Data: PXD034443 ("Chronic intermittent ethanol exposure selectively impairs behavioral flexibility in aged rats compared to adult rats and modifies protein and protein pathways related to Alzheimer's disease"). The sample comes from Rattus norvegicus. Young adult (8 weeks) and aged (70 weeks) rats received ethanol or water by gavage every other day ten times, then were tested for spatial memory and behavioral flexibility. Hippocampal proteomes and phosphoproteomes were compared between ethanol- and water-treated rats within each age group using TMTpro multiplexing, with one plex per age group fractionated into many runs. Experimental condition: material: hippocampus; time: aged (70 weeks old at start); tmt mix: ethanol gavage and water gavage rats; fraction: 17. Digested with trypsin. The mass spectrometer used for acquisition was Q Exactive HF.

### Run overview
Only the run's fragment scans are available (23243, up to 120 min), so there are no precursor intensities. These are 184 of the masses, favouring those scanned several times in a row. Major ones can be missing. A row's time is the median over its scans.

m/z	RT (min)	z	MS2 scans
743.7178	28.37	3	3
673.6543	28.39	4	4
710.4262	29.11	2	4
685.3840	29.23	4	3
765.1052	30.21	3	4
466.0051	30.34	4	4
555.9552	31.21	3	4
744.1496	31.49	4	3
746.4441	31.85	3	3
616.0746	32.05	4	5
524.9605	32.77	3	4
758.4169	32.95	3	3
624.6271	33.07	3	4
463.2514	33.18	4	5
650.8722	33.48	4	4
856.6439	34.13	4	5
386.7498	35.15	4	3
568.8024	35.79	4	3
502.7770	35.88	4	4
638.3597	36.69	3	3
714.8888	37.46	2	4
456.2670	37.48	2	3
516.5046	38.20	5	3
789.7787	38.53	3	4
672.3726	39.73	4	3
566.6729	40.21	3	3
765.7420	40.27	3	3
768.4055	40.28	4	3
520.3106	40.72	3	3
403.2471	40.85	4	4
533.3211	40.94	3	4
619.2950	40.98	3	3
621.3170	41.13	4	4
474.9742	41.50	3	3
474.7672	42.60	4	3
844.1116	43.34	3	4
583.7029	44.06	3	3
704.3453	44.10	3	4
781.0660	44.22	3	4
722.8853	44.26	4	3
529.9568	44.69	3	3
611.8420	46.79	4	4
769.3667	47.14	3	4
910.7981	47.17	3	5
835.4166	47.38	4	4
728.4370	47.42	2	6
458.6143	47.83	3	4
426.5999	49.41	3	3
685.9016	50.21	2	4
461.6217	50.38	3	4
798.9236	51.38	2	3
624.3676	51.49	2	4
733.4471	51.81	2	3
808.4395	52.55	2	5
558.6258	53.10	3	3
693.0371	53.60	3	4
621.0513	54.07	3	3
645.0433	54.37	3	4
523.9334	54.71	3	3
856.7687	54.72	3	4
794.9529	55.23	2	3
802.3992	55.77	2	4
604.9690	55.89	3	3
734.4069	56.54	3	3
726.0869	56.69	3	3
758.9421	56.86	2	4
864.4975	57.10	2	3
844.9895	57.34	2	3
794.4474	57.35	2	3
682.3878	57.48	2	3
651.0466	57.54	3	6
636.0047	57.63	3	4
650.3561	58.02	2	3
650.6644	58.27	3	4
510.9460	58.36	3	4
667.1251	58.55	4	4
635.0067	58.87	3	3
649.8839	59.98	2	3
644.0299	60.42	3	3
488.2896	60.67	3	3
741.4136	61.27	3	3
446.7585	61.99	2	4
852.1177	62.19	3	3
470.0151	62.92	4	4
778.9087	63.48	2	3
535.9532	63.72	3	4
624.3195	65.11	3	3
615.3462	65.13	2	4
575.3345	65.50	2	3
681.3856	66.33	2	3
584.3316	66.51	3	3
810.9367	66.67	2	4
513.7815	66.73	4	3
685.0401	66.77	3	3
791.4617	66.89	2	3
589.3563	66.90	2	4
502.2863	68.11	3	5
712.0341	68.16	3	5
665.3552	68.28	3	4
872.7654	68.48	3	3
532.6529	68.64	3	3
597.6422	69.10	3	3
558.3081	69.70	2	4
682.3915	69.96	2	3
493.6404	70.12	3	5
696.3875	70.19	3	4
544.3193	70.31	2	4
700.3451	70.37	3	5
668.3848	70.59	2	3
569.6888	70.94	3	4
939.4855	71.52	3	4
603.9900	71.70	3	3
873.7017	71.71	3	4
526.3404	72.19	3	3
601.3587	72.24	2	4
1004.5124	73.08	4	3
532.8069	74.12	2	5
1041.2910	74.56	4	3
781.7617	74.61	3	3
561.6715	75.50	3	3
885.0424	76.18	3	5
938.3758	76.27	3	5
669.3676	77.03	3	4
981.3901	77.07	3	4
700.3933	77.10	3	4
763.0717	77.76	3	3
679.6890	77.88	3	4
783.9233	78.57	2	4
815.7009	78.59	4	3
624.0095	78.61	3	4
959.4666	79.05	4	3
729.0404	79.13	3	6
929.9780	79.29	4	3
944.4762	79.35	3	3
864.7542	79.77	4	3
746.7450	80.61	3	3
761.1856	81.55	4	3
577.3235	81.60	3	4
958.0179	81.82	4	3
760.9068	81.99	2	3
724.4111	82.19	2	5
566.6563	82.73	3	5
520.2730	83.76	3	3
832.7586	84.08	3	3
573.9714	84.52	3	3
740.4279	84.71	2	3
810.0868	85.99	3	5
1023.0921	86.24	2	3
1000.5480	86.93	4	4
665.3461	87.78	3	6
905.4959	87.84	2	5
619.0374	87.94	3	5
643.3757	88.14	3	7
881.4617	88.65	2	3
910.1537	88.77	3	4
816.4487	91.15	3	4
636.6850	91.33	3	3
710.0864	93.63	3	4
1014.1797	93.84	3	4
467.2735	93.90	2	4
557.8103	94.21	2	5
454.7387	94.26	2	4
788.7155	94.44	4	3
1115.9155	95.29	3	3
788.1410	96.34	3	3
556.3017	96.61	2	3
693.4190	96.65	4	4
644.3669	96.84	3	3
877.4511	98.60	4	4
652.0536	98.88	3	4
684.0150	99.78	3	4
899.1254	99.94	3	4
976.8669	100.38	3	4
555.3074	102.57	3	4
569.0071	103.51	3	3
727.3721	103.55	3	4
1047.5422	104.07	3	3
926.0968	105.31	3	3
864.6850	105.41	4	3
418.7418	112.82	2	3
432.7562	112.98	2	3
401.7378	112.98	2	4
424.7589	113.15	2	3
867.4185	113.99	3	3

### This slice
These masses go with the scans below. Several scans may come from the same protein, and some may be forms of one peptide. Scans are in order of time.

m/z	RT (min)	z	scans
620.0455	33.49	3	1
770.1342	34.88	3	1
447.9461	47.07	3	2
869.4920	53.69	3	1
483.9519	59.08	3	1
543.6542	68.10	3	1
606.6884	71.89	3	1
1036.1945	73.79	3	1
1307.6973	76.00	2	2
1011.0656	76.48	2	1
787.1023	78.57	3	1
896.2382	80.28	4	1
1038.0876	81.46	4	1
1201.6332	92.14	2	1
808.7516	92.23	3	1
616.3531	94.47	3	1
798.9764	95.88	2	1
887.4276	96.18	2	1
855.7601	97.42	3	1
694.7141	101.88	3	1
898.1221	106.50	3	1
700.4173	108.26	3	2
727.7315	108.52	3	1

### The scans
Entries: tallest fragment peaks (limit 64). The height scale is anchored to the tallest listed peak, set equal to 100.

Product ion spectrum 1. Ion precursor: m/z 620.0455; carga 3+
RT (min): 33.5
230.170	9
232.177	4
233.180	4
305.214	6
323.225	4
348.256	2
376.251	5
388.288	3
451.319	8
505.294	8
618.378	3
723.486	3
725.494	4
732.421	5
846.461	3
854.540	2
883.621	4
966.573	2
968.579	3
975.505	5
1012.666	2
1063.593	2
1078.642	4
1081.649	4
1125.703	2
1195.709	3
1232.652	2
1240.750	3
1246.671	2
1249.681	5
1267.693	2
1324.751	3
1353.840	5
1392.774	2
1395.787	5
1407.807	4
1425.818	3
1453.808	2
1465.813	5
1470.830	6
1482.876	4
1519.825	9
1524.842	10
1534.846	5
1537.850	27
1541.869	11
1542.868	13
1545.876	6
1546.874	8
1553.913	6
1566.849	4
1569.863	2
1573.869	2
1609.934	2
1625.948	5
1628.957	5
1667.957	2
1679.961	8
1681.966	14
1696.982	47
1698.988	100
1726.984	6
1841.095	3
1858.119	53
Putative IDs:
1. [TMTpro]-AELNNEK[TMTpro]K[TMTpro] 90%
Source protein: AP-2 complex subunit beta (Ap2b1, P62944)
Matched peaks: 305.214 [intact tag], 348.256 [a1], 376.251 [b1], 451.319 [y1], 505.294 [b2], 618.378 [b3], 732.421 [b4], 846.461 [b5], 883.621 [y2], 975.505 [b6], 1012.666 [y3], 1240.750 [y5], 1353.840 [y6], 1407.807 [b7], 1482.876 [y7], 1858.119 [p]

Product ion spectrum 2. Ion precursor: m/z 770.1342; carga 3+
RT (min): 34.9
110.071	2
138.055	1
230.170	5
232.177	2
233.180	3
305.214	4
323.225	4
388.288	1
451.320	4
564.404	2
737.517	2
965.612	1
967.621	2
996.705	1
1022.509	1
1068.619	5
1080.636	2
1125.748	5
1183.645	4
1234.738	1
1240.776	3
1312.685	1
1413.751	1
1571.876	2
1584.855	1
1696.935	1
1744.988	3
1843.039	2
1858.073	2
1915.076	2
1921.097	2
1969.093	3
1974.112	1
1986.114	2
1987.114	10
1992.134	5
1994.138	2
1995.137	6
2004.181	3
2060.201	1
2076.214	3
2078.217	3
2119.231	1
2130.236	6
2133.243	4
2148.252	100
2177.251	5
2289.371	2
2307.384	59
Putative IDs:
1. [TMTpro]-K[TMTpro]SEDDEK[TMTpro]LK[TMTpro] 90%
Source protein: SAP domain-containing ribonucleoprotein (Sarnp, Q498U4)
Matched peaks: 305.214 [intact tag], 451.320 [y1], 564.404 [y2], 737.517 [b1], 996.705 [y3], 1068.619 [b4], 1125.748 [y4], 1183.645 [b5], 1240.776 [y5], 1312.685 [b6], 1571.876 [y8], 1744.988 [b7], 1858.073 [b8]

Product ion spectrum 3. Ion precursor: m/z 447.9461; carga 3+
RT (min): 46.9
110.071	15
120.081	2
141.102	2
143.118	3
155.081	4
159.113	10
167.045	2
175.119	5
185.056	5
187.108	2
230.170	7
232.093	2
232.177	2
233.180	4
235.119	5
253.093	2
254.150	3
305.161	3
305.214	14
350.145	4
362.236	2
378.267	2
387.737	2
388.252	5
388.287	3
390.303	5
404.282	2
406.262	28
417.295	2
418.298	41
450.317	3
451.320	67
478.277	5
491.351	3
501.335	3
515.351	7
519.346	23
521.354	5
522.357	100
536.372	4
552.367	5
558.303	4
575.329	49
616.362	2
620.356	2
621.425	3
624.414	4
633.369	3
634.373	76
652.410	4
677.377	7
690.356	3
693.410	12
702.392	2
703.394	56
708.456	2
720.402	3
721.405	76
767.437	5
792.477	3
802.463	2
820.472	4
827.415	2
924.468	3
Putative IDs:
1. [TMTpro]-TLDSVAK[TMTpro] 99%
Source protein: Prelamin-A/C (Lmna, P48679)
Matched peaks: 159.113 [internal SV-CO], 187.108 [internal SV], 305.214 [intact tag], 378.267 [a1], 406.262 [b1], 451.320 [y1], 491.351 [a2], 501.335 [b2-H2O], 519.346 [b2], 522.357 [y2], 616.362 [b3-H2O], 621.425 [y3], 634.373 [b3], 693.410 [a4], 703.394 [b4-H2O], 708.456 [y4], 721.405 [b4], 792.477 [a5], 802.463 [b5-H2O], 820.472 [b5]

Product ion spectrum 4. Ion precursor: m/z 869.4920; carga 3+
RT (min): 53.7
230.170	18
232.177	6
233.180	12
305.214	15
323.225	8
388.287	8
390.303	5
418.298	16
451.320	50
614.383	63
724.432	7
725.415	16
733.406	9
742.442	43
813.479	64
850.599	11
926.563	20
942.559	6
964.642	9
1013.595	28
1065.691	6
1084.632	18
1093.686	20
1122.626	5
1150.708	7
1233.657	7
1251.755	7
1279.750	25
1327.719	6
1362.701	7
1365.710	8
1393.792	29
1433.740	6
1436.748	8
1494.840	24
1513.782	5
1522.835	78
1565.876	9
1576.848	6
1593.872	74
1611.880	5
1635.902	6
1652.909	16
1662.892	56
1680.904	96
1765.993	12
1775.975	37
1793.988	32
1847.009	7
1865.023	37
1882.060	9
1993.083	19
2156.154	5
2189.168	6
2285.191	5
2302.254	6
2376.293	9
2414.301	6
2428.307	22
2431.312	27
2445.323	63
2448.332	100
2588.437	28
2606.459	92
Putative IDs:
1. [TMTpro]-LK[TMTpro]NEGENEASLAQYK[TMTpro] 99%
Source protein: Mitochondrial ribosomal protein S35 (Predicted) (Mrps35, A6IN39)
Matched peaks: 305.214 [intact tag], 390.303 [a1], 418.298 [b1], 451.320 [y1], 614.383 [y2], 724.432 [y3-H2O], 725.415 [y3-NH3], 742.442 [y3], 813.479 [y4], 850.599 [b2], 926.563 [y5], 964.642 [b3], 1013.595 [y6], 1065.691 [a4], 1084.632 [y7], 1093.686 [b4], 1150.708 [b5], 1251.755 [a6], 1279.750 [b6], 1327.719 [y9], 1393.792 [b7], 1494.840 [a8], 1513.782 [y11], 1522.835 [b8], 1565.876 [a9], 1576.848 [b9-NH3], 1593.872 [b9], 1652.909 [a10], 1662.892 [b10-H2O], 1680.904 [b10], 1765.993 [a11], 1775.975 [b11-H2O], 1793.988 [b11], 1847.009 [b12-H2O], 1865.023 [b12], 1993.083 [b13], 2156.154 [b14], 2189.168 [y14], 2606.459 [p]

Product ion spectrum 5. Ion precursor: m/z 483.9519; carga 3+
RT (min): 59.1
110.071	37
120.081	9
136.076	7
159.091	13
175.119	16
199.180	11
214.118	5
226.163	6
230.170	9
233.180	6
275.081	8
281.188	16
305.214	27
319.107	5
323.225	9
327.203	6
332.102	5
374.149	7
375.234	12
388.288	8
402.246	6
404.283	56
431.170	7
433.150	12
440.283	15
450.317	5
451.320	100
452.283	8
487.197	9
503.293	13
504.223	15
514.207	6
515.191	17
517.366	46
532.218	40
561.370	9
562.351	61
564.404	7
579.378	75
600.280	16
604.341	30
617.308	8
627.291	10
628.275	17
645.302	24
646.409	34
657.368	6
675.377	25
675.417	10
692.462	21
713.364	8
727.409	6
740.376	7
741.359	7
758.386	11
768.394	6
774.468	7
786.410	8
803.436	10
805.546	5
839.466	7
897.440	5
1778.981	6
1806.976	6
Putative IDs:
1. [TMTpro]-VLEQATQSLR via the M+1 peak 99%
Source protein: Dymeclin (Dym, B4F766)
Matched peaks: 175.119 [y1], 305.214 [intact tag], 375.234 [y3], 404.283 [b1], 503.293 [y4], 517.366 [b2], 604.341 [y5], 646.409 [b3], 657.368 [y6-H2O], 675.377 [y6], 774.468 [b4], 786.410 [y7-NH3], 803.436 [y7]

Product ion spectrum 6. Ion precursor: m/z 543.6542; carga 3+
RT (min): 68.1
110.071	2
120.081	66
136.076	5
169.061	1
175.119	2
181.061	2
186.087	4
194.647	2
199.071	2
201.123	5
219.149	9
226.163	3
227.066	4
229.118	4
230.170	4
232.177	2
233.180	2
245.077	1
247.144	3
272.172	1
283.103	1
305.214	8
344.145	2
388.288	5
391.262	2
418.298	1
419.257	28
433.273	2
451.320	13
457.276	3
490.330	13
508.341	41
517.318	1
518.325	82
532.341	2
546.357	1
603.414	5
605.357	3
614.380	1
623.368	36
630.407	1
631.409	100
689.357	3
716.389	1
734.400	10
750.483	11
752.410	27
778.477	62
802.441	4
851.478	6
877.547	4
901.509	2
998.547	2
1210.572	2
Putative IDs:
1. [TMTpro]-NVLFVEDGK[TMTpro] 99%
Source protein: AP-2 complex subunit beta (Ap2b1, P62944)
Matched peaks: 120.081 [imm(F)], 201.123 [internal VE-CO], 219.149 [internal FV-CO], 226.163 [y1^2], 227.066 [internal ED-H2O], 229.118 [internal VE], 245.077 [internal ED], 247.144 [internal FV], 305.214 [intact tag], 344.145 [internal VED], 391.262 [a1], 419.257 [b1], 451.320 [y1], 490.330 [a2], 508.341 [y2], 518.325 [b2], 603.414 [a3], 605.357 [y3-H2O], 614.380 [b3-NH3], 623.368 [y3], 631.409 [b3], 734.400 [y4-H2O], 750.483 [a4], 752.410 [y4], 778.477 [b4], 851.478 [y5], 877.547 [b5], 998.547 [y6]

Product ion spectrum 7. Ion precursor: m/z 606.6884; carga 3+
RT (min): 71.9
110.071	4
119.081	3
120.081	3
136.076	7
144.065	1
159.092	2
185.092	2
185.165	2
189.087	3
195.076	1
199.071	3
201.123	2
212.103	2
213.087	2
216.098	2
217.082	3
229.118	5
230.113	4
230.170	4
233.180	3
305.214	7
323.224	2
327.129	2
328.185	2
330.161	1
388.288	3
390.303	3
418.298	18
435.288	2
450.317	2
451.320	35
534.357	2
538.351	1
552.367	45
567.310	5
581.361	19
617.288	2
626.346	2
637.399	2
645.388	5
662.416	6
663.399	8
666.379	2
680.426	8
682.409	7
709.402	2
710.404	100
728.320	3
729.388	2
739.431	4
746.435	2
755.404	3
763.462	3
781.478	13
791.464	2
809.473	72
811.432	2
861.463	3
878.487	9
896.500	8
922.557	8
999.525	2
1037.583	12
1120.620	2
Putative IDs:
1. [TMTpro]-LYEVIDTQTK[TMTpro] 99%
Source protein: SNF-related serine/threonine-protein kinase (Snrk, Q63553)
Matched peaks: 136.076 [imm(Y)], 189.087 [internal DT-CO], 199.071 [internal DT-H2O], 201.123 [internal EV-CO], 212.103 [internal TQ-H2O], 217.082 [internal DT], 229.118 [internal EV], 230.113 [internal TQ], 305.214 [intact tag], 328.185 [internal VID], 390.303 [a1], 418.298 [b1], 451.320 [y1], 534.357 [y2-H2O], 552.367 [y2], 581.361 [b2], 662.416 [y3-H2O], 663.399 [y3-NH3], 680.426 [y3], 682.409 [a3], 710.404 [b3], 763.462 [y4-H2O], 781.478 [y4], 791.464 [b4-H2O], 809.473 [b4], 878.487 [y5-H2O], 896.500 [y5], 922.557 [b5], 1037.583 [b6], 1120.620 [b7-H2O]

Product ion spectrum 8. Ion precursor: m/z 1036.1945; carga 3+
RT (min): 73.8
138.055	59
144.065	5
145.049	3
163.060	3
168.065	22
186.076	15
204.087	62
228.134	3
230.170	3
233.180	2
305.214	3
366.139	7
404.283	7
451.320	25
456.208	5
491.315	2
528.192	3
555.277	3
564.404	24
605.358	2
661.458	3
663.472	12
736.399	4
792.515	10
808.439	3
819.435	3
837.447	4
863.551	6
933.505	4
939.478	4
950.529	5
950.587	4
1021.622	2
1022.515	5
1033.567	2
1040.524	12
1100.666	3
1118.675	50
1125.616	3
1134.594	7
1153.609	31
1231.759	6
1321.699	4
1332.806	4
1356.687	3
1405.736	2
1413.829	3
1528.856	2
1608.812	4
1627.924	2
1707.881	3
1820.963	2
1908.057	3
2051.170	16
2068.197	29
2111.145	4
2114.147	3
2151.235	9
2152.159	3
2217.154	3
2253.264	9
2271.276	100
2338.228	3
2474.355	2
Putative IDs:
1. [TMTpro]-VSN[Glycan:HexNAc2Hex3Fuc1]MTLPASAEVLK[TMTpro] 90%
Source protein: Lysosome-associated membrane glycoprotein 1 (Lamp1, P14562)
Matched peaks: 138.055 [oxonium HexNAc fragment], 144.065 [oxonium HexNAc fragment], 168.065 [oxonium HexNAc-2H2O], 186.076 [oxonium HexNAc-H2O], 204.087 [oxonium HexNAc], 305.214 [intact tag], 366.139 [oxonium HexHexNAc], 404.283 [b1], 451.320 [y1], 456.208 [internal PASAE], 491.315 [b2], 528.192 [oxonium Hex2HexNAc], 555.277 [internal PASAEV], 564.404 [y2], 605.358 [b3], 663.472 [y3], 736.399 [b4], 792.515 [y4], 819.435 [b5-H2O], 837.447 [b5], 863.551 [y5], 933.505 [b6-NH3], 950.529 [b6], 950.587 [y6], 1021.622 [y7], 1100.666 [y8-H2O], 1118.675 [y8], 1231.759 [y9], 1332.806 [y10], 1405.736 [b11], 2068.197 [Y0], 2271.276 [Y1], 2474.355 [Y2]

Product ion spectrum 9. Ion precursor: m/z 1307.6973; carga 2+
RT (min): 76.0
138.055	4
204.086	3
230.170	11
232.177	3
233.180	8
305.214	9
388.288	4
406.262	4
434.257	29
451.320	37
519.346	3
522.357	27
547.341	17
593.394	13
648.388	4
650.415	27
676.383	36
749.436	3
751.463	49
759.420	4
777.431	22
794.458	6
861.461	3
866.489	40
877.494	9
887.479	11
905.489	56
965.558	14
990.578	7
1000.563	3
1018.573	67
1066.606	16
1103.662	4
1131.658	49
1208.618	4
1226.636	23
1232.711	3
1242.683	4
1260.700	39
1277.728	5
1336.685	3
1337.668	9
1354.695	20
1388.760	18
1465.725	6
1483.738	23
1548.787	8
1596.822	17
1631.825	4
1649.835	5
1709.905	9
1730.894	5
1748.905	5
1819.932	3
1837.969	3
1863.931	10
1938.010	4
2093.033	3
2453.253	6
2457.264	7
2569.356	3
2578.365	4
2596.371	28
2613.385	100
Putative IDs:
1. [TMTpro]-ELETQLLEQC[Carbamidomethyl]TVDTGAAK[TMTpro] 99%
Source protein: Actin related protein 10 (Actr10, A0A8I6A8R4)
Matched peaks: 305.214 [intact tag], 406.262 [a1], 434.257 [b1], 451.320 [y1], 519.346 [a2], 522.357 [y2], 547.341 [b2], 593.394 [y3], 648.388 [a3], 650.415 [y4], 676.383 [b3], 749.436 [a4], 751.463 [y5], 759.420 [b4-H2O], 777.431 [b4], 866.489 [y6], 877.494 [a5], 887.479 [b5-H2O], 905.489 [b5], 965.558 [y7], 990.578 [a6], 1000.563 [b6-H2O], 1018.573 [b6], 1066.606 [y8], 1103.662 [a7], 1131.658 [b7], 1208.618 [y9-H2O], 1226.636 [y9], 1232.711 [a8], 1242.683 [b8-H2O], 1260.700 [b8], 1336.685 [y10-H2O], 1337.668 [y10-NH3], 1354.695 [y10], 1388.760 [b9], 1465.725 [y11-H2O], 1483.738 [y11], 1548.787 [b10], 1596.822 [y12], 1631.825 [b11-H2O], 1649.835 [b11], 1709.905 [y13], 1730.894 [b12-H2O], 1748.905 [b12], 1837.969 [y14], 1863.931 [b13], 2093.033 [b16]

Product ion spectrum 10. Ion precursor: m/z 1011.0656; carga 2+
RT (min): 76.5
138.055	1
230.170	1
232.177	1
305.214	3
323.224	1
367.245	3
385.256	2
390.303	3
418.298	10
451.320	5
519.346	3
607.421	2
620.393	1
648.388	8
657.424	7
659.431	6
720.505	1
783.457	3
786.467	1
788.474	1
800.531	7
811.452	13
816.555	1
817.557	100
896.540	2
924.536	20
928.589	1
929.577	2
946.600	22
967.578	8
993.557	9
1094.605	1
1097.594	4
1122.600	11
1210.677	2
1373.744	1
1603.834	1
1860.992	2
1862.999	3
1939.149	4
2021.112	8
Putative IDs:
1. [TMTpro]-ITEYLC[Trioxidation]EPLRK[TMTpro] 90%
Source protein: AP-2 complex subunit beta (Ap2b1, P62944) (or a close relative)
Matched peaks: 305.214 [intact tag], 367.245 [internal PLR], 390.303 [a1], 418.298 [b1], 451.320 [y1], 519.346 [b2], 607.421 [y2], 620.393 [a3], 648.388 [b3], 720.505 [y3], 783.457 [a4], 800.531 [y4-NH3], 811.452 [b4], 817.557 [y4], 896.540 [a5], 924.536 [b5], 928.589 [y5-H2O], 929.577 [y5-NH3], 946.600 [y5], 1097.594 [y6], 1210.677 [y7], 1373.744 [y8], 1603.834 [y10], 2021.112 [p]

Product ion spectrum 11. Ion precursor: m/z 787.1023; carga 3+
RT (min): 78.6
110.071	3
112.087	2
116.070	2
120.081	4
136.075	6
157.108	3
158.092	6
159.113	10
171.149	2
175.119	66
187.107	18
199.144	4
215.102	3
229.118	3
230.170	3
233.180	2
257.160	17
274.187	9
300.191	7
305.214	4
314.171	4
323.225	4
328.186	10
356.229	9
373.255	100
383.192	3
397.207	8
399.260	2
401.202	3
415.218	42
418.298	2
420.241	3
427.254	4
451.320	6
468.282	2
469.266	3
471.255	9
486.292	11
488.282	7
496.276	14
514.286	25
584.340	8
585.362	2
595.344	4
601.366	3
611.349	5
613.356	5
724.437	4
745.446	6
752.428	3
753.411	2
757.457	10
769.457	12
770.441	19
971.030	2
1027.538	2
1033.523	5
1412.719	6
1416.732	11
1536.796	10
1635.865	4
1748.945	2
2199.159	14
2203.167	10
Putative IDs:
1. [TMTpro]-DLGGRDDLLYNVIC[Carbamidomethyl]K[TMTpro] 90%
Source protein: a variant or close relative of receptor protein-tyrosine kinase (Epha4, D3ZZK3)
Matched peaks: 112.087 [imm(R-NH3)], 136.075 [imm(Y)], 305.214 [intact tag], 420.241 [b1], 451.320 [y1], 611.349 [y2], 724.437 [y3], 1033.523 [b7], 1536.796 [b11], 1635.865 [b12], 1748.945 [b13]

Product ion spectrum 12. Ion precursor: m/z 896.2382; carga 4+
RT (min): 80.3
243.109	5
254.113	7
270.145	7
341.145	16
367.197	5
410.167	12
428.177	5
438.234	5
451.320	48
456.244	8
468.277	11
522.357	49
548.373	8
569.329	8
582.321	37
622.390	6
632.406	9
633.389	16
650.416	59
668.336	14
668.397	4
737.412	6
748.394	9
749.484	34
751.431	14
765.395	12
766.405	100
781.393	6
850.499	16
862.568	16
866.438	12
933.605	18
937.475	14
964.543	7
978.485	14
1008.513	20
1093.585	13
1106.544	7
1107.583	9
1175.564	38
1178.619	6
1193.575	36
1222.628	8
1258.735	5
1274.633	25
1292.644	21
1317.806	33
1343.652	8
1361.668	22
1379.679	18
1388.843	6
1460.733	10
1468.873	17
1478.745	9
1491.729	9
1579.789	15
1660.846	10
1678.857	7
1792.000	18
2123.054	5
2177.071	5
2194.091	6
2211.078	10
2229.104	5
Putative IDs:
1. [TMTpro]-YNPSPDQSVSVTVTTNQAAPSSIALVQAK[TMTpro] 99%
Source protein: receptor protein-tyrosine kinase (Epha4, D3ZZK3)
Matched peaks: 243.109 [internal NQ], 341.145 [internal PDQ], 428.177 [internal SPDQ], 451.320 [y1], 456.244 [internal PSSIA], 468.277 [b1], 522.357 [y2], 569.329 [internal PSSIAL], 582.321 [b2], 632.406 [y3-H2O], 633.389 [y3-NH3], 650.416 [y3], 748.394 [b4-H2O], 749.484 [y4], 766.405 [b4], 862.568 [y5], 933.605 [y6], 978.485 [b6], 1106.544 [b7], 1175.564 [b8-H2O], 1193.575 [b8], 1274.633 [b9-H2O], 1292.644 [b9], 1317.806 [y10], 1361.668 [b10-H2O], 1379.679 [b10], 1388.843 [y11], 1460.733 [b11-H2O], 1478.745 [b11], 1579.789 [b12], 1660.846 [b13-H2O], 1678.857 [b13], 2123.054 [b17], 2177.071 [b18-NH3], 2194.091 [b18]

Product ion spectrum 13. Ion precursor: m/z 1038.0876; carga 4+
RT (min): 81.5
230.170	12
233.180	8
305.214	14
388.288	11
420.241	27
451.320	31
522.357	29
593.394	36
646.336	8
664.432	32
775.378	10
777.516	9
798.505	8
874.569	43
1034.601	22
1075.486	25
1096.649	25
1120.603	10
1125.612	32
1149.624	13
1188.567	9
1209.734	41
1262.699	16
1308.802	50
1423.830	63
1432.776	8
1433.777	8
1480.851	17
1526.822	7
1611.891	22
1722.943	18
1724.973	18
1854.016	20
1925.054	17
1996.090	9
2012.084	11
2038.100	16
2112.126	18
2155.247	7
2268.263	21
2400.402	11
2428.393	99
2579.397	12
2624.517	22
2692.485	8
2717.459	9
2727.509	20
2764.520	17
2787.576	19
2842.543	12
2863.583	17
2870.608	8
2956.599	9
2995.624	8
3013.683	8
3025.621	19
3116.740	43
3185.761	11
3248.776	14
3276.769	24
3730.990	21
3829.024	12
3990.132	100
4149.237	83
Putative IDs:
1. [TMTpro]-K[TMTpro]TEEIVNGMIEAAK[TMTpro]PVYTLDC[Carbamidomethyl]PLAAAK[TMTpro] 99%
Source protein: Alanine--tRNA ligase, cytoplasmic (Aars1, P50475)
Matched peaks: 305.214 [intact tag], 451.320 [y1], 522.357 [y2], 593.394 [y3], 664.432 [y4], 777.516 [y5], 874.569 [y6], 1034.601 [y7], 1096.649 [b4], 1149.624 [y8], 1209.734 [b5], 1262.699 [y9], 1308.802 [b6], 1526.822 [y11], 1722.943 [y13], 2155.247 [y14], 2727.509 [y20], 2870.608 [b18-NH3]

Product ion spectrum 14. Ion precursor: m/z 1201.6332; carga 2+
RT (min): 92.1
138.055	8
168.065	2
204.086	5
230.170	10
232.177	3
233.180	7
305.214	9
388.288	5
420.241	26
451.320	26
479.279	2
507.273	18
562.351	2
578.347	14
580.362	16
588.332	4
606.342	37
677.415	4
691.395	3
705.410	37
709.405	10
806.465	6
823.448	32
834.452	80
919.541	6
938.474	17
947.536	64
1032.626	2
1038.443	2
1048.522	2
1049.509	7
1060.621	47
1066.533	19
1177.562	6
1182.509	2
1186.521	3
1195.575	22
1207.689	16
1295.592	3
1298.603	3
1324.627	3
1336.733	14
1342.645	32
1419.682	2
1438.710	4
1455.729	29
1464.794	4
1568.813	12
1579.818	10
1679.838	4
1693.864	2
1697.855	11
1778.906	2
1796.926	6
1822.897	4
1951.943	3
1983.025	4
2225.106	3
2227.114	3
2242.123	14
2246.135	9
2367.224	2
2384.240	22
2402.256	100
Putative IDs:
1. [TMTpro]-DSVVEILFEQDNEEK[TMTpro] 99%
Source protein: Actin related protein 10 (Actr10, A0A8I6A8R4)
Matched peaks: 305.214 [intact tag], 420.241 [b1], 451.320 [y1], 479.279 [a2], 507.273 [b2], 562.351 [y2-H2O], 578.347 [a3], 580.362 [y2], 588.332 [b3-H2O], 606.342 [b3], 677.415 [a4], 691.395 [y3-H2O], 705.410 [b4], 709.405 [y3], 823.448 [y4], 834.452 [b5], 919.541 [a6], 938.474 [y5], 947.536 [b6], 1032.626 [a7], 1048.522 [y6-H2O], 1049.509 [y6-NH3], 1060.621 [b7], 1066.533 [y6], 1177.562 [y7-H2O], 1195.575 [y7], 1207.689 [b8], 1324.627 [y8-H2O], 1336.733 [b9], 1342.645 [y8], 1438.710 [y9-NH3], 1455.729 [y9], 1464.794 [b10], 1568.813 [y10], 1579.818 [b11], 1679.838 [y11-H2O], 1693.864 [b12], 1697.855 [y11], 1778.906 [y12-H2O], 1796.926 [y12], 1822.897 [b13], 1951.943 [b14], 1983.025 [y14], 2402.256 [p]

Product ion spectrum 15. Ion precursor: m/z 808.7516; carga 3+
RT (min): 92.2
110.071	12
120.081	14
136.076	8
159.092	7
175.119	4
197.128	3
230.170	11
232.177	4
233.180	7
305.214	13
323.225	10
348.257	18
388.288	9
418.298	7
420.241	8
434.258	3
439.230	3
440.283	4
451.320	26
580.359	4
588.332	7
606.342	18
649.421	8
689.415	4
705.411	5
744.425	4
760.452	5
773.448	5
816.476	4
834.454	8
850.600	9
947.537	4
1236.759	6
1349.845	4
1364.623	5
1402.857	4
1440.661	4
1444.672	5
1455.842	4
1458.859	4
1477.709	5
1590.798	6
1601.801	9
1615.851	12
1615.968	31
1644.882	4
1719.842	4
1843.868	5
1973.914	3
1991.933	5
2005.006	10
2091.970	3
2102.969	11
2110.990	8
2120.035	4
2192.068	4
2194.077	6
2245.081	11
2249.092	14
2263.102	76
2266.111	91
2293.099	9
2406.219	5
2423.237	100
Relative to scan 14, this peptide measures about 21.98 Da heavier. Shared peaks include scan 14's b1, b3, b4, b5, b6, y1 and y2. Shifted by that mass: scan 14's b11 to 1601.801, b14 to 1973.914, y8 to 1364.623, y9 to 1477.709, y10 to 1590.798.
Putative IDs:
1. [TMTpro]-DSVVEILFEQDNEEK[TMTpro] + a sodium ion in place of a proton (+21.982 Da) (site open) 90%
Source protein: Actin related protein 10 (Actr10, A0A8I6A8R4)
Matched peaks: 120.081 [imm(F)], 305.214 [intact tag], 420.241 [b1], 451.320 [y1], 580.359 [y2], 588.332 [b3-H2O], 606.342 [b3], 705.411 [b4], 834.454 [b5], 947.537 [b6], 1364.623 [y8], 1477.709 [y9], 1590.798 [y10], 1601.801 [b11], 1719.842 [y11], 1973.914 [b14], 2005.006 [y14]

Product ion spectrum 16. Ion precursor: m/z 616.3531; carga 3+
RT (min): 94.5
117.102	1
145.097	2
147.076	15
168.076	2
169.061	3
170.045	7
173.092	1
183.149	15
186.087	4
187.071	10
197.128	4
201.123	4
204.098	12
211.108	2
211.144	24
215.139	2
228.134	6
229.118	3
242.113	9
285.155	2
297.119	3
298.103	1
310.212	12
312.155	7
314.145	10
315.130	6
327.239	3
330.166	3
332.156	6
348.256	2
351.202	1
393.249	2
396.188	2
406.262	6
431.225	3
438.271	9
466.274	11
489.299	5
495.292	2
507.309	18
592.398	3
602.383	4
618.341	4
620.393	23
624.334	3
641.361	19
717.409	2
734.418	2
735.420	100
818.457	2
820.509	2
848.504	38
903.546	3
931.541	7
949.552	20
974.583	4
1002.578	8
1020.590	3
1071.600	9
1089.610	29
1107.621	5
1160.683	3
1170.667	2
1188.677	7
Putative IDs:
1. [TMTpro]-TTIDLTASVPLVQGQ 99%
Source protein: Pyridoxal phosphate homeostasis protein (Plpbp, A0ABK0LN13)
Matched peaks: 145.097 [internal TA-CO], 147.076 [y1], 173.092 [internal TA], 183.149 [internal PL-CO], 186.087 [y2-H2O], 187.071 [y2-NH3], 197.128 [internal VP], 201.123 [internal ID-CO], 204.098 [y2], 211.144 [internal PL], 215.139 [internal TI], 228.134 [internal VQ], 229.118 [internal ID], 285.155 [internal VQG], 310.212 [internal VPL], 312.155 [internal TID-H2O], 314.145 [y3-H2O], 315.130 [y3-NH3], 330.166 [internal TID], 332.156 [y3], 406.262 [b1], 431.225 [y4], 438.271 [internal PLVQ], 489.299 [b2-H2O], 495.292 [internal PLVQG], 507.309 [b2], 592.398 [a3], 602.383 [b3-H2O], 620.393 [b3], 624.334 [y6-NH3], 641.361 [y6], 717.409 [b4-H2O], 735.420 [b4], 820.509 [a5], 848.504 [b5], 931.541 [b6-H2O], 949.552 [b6], 1002.578 [b7-H2O], 1020.590 [b7], 1089.610 [b8-H2O], 1107.621 [b8], 1188.677 [b9-H2O]

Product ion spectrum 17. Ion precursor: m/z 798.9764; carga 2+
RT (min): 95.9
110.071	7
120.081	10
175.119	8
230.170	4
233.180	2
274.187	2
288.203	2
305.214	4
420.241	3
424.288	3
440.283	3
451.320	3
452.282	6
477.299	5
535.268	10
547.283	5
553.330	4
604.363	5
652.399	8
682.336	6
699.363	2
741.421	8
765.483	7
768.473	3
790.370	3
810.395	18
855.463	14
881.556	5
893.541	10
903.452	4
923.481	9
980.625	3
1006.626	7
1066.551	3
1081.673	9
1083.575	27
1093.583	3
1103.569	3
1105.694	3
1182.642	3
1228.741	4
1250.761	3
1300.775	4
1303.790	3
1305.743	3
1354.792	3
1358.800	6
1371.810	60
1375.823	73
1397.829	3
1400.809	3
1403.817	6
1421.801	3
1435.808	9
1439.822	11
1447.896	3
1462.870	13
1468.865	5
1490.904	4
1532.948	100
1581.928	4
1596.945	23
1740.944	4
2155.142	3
Putative IDs:
1. [TMTpro]-FTVIQLVGM[Oxidation]LR 90%
Source protein: receptor protein-tyrosine kinase (Epha4, D3ZZK3) (or a close relative)
Matched peaks: 120.081 [imm(F)], 175.119 [y1], 288.203 [y2], 305.214 [intact tag], 424.288 [a1], 452.282 [b1], 553.330 [b2], 652.399 [b3], 765.483 [b4], 768.473 [y7-CH4SO], 881.556 [y8-CH4SO], 893.541 [b5], 980.625 [y9-CH4SO], 1006.626 [b6], 1081.673 [y10-CH4SO], 1105.694 [b7], 1596.945 [p]

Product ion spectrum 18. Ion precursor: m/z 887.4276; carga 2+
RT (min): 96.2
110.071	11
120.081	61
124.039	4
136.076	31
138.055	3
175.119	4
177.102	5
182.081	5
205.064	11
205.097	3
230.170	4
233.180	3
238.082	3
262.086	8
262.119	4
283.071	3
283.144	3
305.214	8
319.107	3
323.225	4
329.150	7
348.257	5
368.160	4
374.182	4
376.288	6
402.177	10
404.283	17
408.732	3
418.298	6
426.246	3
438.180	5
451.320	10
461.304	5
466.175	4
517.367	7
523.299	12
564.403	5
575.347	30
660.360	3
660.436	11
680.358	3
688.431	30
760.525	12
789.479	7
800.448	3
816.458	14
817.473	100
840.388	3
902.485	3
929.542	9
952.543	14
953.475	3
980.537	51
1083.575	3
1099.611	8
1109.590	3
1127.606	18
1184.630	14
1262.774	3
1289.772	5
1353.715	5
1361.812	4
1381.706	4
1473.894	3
Putative IDs:
1. [TMTpro]-VGNIEYFGM[Oxidation]GGFY 99%
Source protein: Sodium/potassium-transporting ATPase subunit beta-1 (Atp1b1, P07340)
Matched peaks: 120.081 [imm(F)], 136.076 [imm(Y)], 177.102 [internal FG-CO], 182.081 [y1], 205.064 [internal GM[Oxidation]], 205.097 [internal FG], 262.086 [internal GM[Oxidation]G], 262.119 [internal GGF], 305.214 [intact tag], 319.107 [internal GM[Oxidation]GG], 329.150 [y2], 368.160 [y3-H2O], 376.288 [a1], 404.283 [b1], 461.304 [b2], 575.347 [b3], 660.436 [a4], 688.431 [b4], 789.479 [a5], 800.448 [b5-NH3], 817.473 [b5], 952.543 [a6], 980.537 [b6], 1099.611 [a7], 1109.590 [b7-H2O], 1127.606 [b7], 1184.630 [b8], 1381.706 [b11-CH4SO]

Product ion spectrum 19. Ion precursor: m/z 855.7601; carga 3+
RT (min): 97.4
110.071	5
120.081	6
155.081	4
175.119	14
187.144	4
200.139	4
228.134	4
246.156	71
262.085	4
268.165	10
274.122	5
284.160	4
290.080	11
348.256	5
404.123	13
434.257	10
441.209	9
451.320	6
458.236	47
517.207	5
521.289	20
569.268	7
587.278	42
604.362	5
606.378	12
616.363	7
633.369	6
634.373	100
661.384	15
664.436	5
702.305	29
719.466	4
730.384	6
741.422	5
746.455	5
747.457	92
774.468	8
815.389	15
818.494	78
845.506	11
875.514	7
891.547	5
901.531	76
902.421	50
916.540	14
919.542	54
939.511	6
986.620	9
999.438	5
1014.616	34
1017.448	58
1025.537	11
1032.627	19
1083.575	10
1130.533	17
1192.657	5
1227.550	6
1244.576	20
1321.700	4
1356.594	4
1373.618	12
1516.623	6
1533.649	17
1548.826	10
Putative IDs:
1. [TMTpro]-ESIIATLC[Carbamidomethyl]ENLDSLDEPDAR 99%
Source protein: AP-2 complex subunit beta (Ap2b1, P62944)
Matched peaks: 175.119 [y1], 200.139 [internal NL-CO], 228.134 [internal NL], 246.156 [y2], 262.085 [internal C[Carbamidomethyl]E-CO], 274.122 [internal LC[Carbamidomethyl]], 290.080 [internal C[Carbamidomethyl]E], 404.123 [internal C[Carbamidomethyl]EN], 434.257 [b1], 441.209 [y4-NH3], 458.236 [y4], 517.207 [internal LC[Carbamidomethyl]EN], 521.289 [b2], 569.268 [y5-H2O], 587.278 [y5], 606.378 [a3], 616.363 [b3-H2O], 634.373 [b3], 702.305 [y6], 719.466 [a4], 747.457 [b4], 815.389 [y7], 818.494 [b5], 891.547 [a6], 901.531 [b6-H2O], 902.421 [y8], 919.542 [b6], 999.438 [y9-H2O], 1014.616 [b7-H2O], 1017.448 [y9], 1032.627 [b7], 1130.533 [y10], 1192.657 [b8], 1227.550 [y11-NH3], 1244.576 [y11], 1321.700 [b9], 1356.594 [y12-NH3], 1373.618 [y12], 1516.623 [y13-NH3], 1533.649 [y13], 1548.826 [b11]

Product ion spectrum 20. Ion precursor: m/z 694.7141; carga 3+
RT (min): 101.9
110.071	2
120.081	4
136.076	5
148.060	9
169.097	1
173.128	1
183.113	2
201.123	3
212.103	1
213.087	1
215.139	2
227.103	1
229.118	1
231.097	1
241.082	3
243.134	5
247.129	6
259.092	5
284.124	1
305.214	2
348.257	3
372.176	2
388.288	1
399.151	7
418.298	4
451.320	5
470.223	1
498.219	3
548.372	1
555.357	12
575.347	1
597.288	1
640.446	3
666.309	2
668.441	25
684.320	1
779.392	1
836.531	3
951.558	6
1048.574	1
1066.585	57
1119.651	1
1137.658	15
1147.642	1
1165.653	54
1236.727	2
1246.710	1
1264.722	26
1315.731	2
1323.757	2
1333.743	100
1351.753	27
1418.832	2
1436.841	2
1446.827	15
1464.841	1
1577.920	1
Putative IDs:
1. [TMTpro]-LHLPADDVVSIIEEVE 99%
Source protein: Neurosecretory protein VGF (Vgf, P20156)
Matched peaks: 110.071 [imm(H)], 148.060 [y1], 169.097 [internal PA], 173.128 [internal SI-CO], 183.113 [internal SI-H2O], 201.123 [internal SI], 215.139 [internal IE-CO], 229.118 [y2-H2O], 231.097 [internal EE-CO], 241.082 [internal EE-H2O], 243.134 [internal IE], 247.129 [y2], 259.092 [internal EE], 284.124 [internal PAD], 305.214 [intact tag], 372.176 [internal IEE], 399.151 [internal PADD], 418.298 [b1], 498.219 [internal PADDV], 555.357 [b2], 597.288 [internal PADDVV], 640.446 [a3], 668.441 [b3], 836.531 [b5], 951.558 [b6], 1048.574 [b7-H2O], 1066.585 [b7], 1137.658 [a8], 1147.642 [b8-H2O], 1165.653 [b8], 1236.727 [a9], 1246.710 [b9-H2O], 1264.722 [b9], 1323.757 [a10], 1333.743 [b10-H2O], 1351.753 [b10], 1436.841 [a11], 1446.827 [b11-H2O], 1464.841 [b11], 1577.920 [b12]

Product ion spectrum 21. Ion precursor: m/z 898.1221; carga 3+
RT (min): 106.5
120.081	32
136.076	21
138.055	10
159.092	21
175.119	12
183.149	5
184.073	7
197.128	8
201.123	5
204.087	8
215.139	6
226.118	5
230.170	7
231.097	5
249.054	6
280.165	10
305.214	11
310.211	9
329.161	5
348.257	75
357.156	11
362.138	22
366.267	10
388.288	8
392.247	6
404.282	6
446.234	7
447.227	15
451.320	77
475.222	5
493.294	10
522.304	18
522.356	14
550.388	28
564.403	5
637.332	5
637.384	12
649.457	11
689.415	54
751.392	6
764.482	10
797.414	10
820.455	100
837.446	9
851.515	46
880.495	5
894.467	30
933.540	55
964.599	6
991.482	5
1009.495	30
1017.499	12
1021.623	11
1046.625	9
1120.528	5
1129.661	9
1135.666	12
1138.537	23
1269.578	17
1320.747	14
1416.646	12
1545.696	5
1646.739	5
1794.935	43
Putative IDs:
1. [TMTpro]-STPVMIITEFMEN[Deamidated]GSLDSFLR 99%
Source protein: receptor protein-tyrosine kinase (Ephb2, F1MAJ0)
Matched peaks: 120.081 [imm(F)], 175.119 [y1], 197.128 [internal PV], 201.123 [internal SL], 215.139 [internal IT], 231.097 [internal TE], 305.214 [intact tag], 392.247 [b1], 493.294 [b2], 522.304 [y4], 637.332 [y5], 689.415 [b4], 820.455 [b5], 837.446 [y7], 894.467 [y8], 933.540 [b6], 991.482 [y9-H2O], 1009.495 [y9], 1046.625 [b7], 1120.528 [y10-H2O], 1129.661 [b8-H2O], 1138.537 [y10], 1269.578 [y11], 1416.646 [y12], 1545.696 [y13], 1646.739 [y14]

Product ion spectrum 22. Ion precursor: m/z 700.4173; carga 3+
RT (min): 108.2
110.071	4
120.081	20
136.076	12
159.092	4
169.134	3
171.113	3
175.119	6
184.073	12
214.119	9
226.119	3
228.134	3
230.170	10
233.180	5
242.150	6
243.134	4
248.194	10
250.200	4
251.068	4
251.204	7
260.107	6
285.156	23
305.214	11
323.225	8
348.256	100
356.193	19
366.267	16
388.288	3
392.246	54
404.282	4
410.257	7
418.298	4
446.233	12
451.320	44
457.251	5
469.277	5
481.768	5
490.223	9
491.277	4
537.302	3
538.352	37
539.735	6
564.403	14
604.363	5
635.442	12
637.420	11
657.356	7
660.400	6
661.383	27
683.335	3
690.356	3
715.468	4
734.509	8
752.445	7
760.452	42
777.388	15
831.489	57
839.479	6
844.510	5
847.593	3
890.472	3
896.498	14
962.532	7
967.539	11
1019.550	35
Putative IDs: unassigned

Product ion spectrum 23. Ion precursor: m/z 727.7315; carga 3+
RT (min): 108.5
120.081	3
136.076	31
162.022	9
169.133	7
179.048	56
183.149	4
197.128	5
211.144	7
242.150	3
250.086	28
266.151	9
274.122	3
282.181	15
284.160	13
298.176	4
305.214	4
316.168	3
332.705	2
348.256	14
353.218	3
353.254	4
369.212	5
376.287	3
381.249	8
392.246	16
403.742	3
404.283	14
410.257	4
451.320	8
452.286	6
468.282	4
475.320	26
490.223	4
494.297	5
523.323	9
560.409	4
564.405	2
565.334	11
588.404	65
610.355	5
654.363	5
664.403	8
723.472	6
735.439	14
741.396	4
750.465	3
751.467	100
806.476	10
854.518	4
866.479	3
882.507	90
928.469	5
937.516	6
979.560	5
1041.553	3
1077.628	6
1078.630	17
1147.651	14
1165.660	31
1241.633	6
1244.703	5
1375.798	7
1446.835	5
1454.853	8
Putative IDs:
1. [TMTpro]-VAIYMPVSPLAVAAMLAC[Carbamidomethyl] 99%
Source protein: Acetyl-coenzyme A synthetase (Acss1, D3ZZN3)
Matched peaks: 136.076 [imm(Y)], 169.133 [internal PV-CO], 179.048 [y1], 183.149 [internal PL-CO], 197.128 [internal PV], 211.144 [internal PL], 242.150 [internal AVA], 250.086 [y2], 266.151 [internal PVS-H2O], 274.122 [internal AAM], 282.181 [internal PLA], 284.160 [internal PVS], 298.176 [internal SPL], 305.214 [intact tag], 316.168 [internal AML], 369.212 [internal SPLA], 376.287 [a1], 381.249 [internal PLAV], 404.283 [b1], 452.286 [internal PLAVA], 475.320 [b2], 494.297 [internal PVSPL], 523.323 [internal PLAVAA], 560.409 [a3], 565.334 [internal PVSPLA], 588.404 [b3], 723.472 [a4], 751.467 [b4], 854.518 [a5], 882.507 [b5], 979.560 [b6], 1078.630 [b7], 1147.651 [b8-H2O], 1165.660 [b8], 1244.703 [b9-H2O], 1375.798 [b10], 1446.835 [b11]

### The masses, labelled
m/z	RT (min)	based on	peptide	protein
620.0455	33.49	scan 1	[TMTpro]-AELNNEK[TMTpro]K[TMTpro]	Ap2b1
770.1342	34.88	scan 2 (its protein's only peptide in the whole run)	[TMTpro]-K[TMTpro]SEDDEK[TMTpro]LK[TMTpro]	Sarnp (rests on one peptide)
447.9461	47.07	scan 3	[TMTpro]-TLDSVAK[TMTpro]	Lmna
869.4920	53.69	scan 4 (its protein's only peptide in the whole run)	[TMTpro]-LK[TMTpro]NEGENEASLAQYK[TMTpro]	Mrps35 (rests on one peptide)
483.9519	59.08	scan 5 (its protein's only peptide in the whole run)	[TMTpro]-VLEQATQSLR via the M+1 peak	Dym (rests on one peptide)
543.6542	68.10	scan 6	[TMTpro]-NVLFVEDGK[TMTpro]	Ap2b1
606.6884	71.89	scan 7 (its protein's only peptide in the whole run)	[TMTpro]-LYEVIDTQTK[TMTpro]	Snrk (rests on one peptide)
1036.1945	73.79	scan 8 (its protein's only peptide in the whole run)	[TMTpro]-VSN[Glycan:HexNAc2Hex3Fuc1]MTLPASAEVLK[TMTpro]	Lamp1 (rests on one peptide)
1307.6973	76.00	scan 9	[TMTpro]-ELETQLLEQC[Carbamidomethyl]TVDTGAAK[TMTpro]	Actr10
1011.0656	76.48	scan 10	[TMTpro]-ITEYLC[Trioxidation]EPLRK[TMTpro]	Ap2b1 (or a close relative)
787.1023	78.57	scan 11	[TMTpro]-DLGGRDDLLYNVIC[Carbamidomethyl]K[TMTpro]	a variant or close relative of Epha4
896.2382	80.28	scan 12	[TMTpro]-YNPSPDQSVSVTVTTNQAAPSSIALVQAK[TMTpro]	Epha4
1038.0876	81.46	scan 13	[TMTpro]-K[TMTpro]TEEIVNGMIEAAK[TMTpro]PVYTLDC[Carbamidomethyl]PLAAAK[TMTpro]	Aars1
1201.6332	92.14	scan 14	[TMTpro]-DSVVEILFEQDNEEK[TMTpro]	Actr10
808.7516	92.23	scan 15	[TMTpro]-DSVVEILFEQDNEEK[TMTpro] and a sodium ion in place of a proton (+21.982 Da), position not fixed by the fragments	Actr10
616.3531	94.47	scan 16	[TMTpro]-TTIDLTASVPLVQGQ	Plpbp
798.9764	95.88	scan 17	[TMTpro]-FTVIQLVGM[Oxidation]LR	Epha4 (or a close relative)
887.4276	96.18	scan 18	[TMTpro]-VGNIEYFGM[Oxidation]GGFY	Atp1b1
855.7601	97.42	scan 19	[TMTpro]-ESIIATLC[Carbamidomethyl]ENLDSLDEPDAR	Ap2b1
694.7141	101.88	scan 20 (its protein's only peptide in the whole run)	[TMTpro]-LHLPADDVVSIIEEVE	Vgf (rests on one peptide)
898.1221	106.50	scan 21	[TMTpro]-STPVMIITEFMEN[Deamidated]GSLDSFLR	Ephb2
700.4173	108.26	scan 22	unlabelled	-
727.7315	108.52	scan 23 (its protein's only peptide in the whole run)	[TMTpro]-VAIYMPVSPLAVAAMLAC[Carbamidomethyl]	Acss1 (rests on one peptide)

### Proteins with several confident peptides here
- Scans 1, 6, 10 and 19: 4 peptides of AP-2 complex subunit beta (Ap2b1, P62944). These scans cover residues 20-27, 118-128, 426-445 and 823-831 of its 937 residues. 1 of the peptides could also come from a close relative.
- Scans 9, 14 and 15: 2 peptides of Actin related protein 10 (Actr10, A0A8I6A8R4). These scans cover residues 174-191 and 326-340 of its 479 residues.
- Scans 11, 12 and 17: 3 peptides of receptor protein-tyrosine kinase (Epha4, D3ZZK3) or of its close relatives.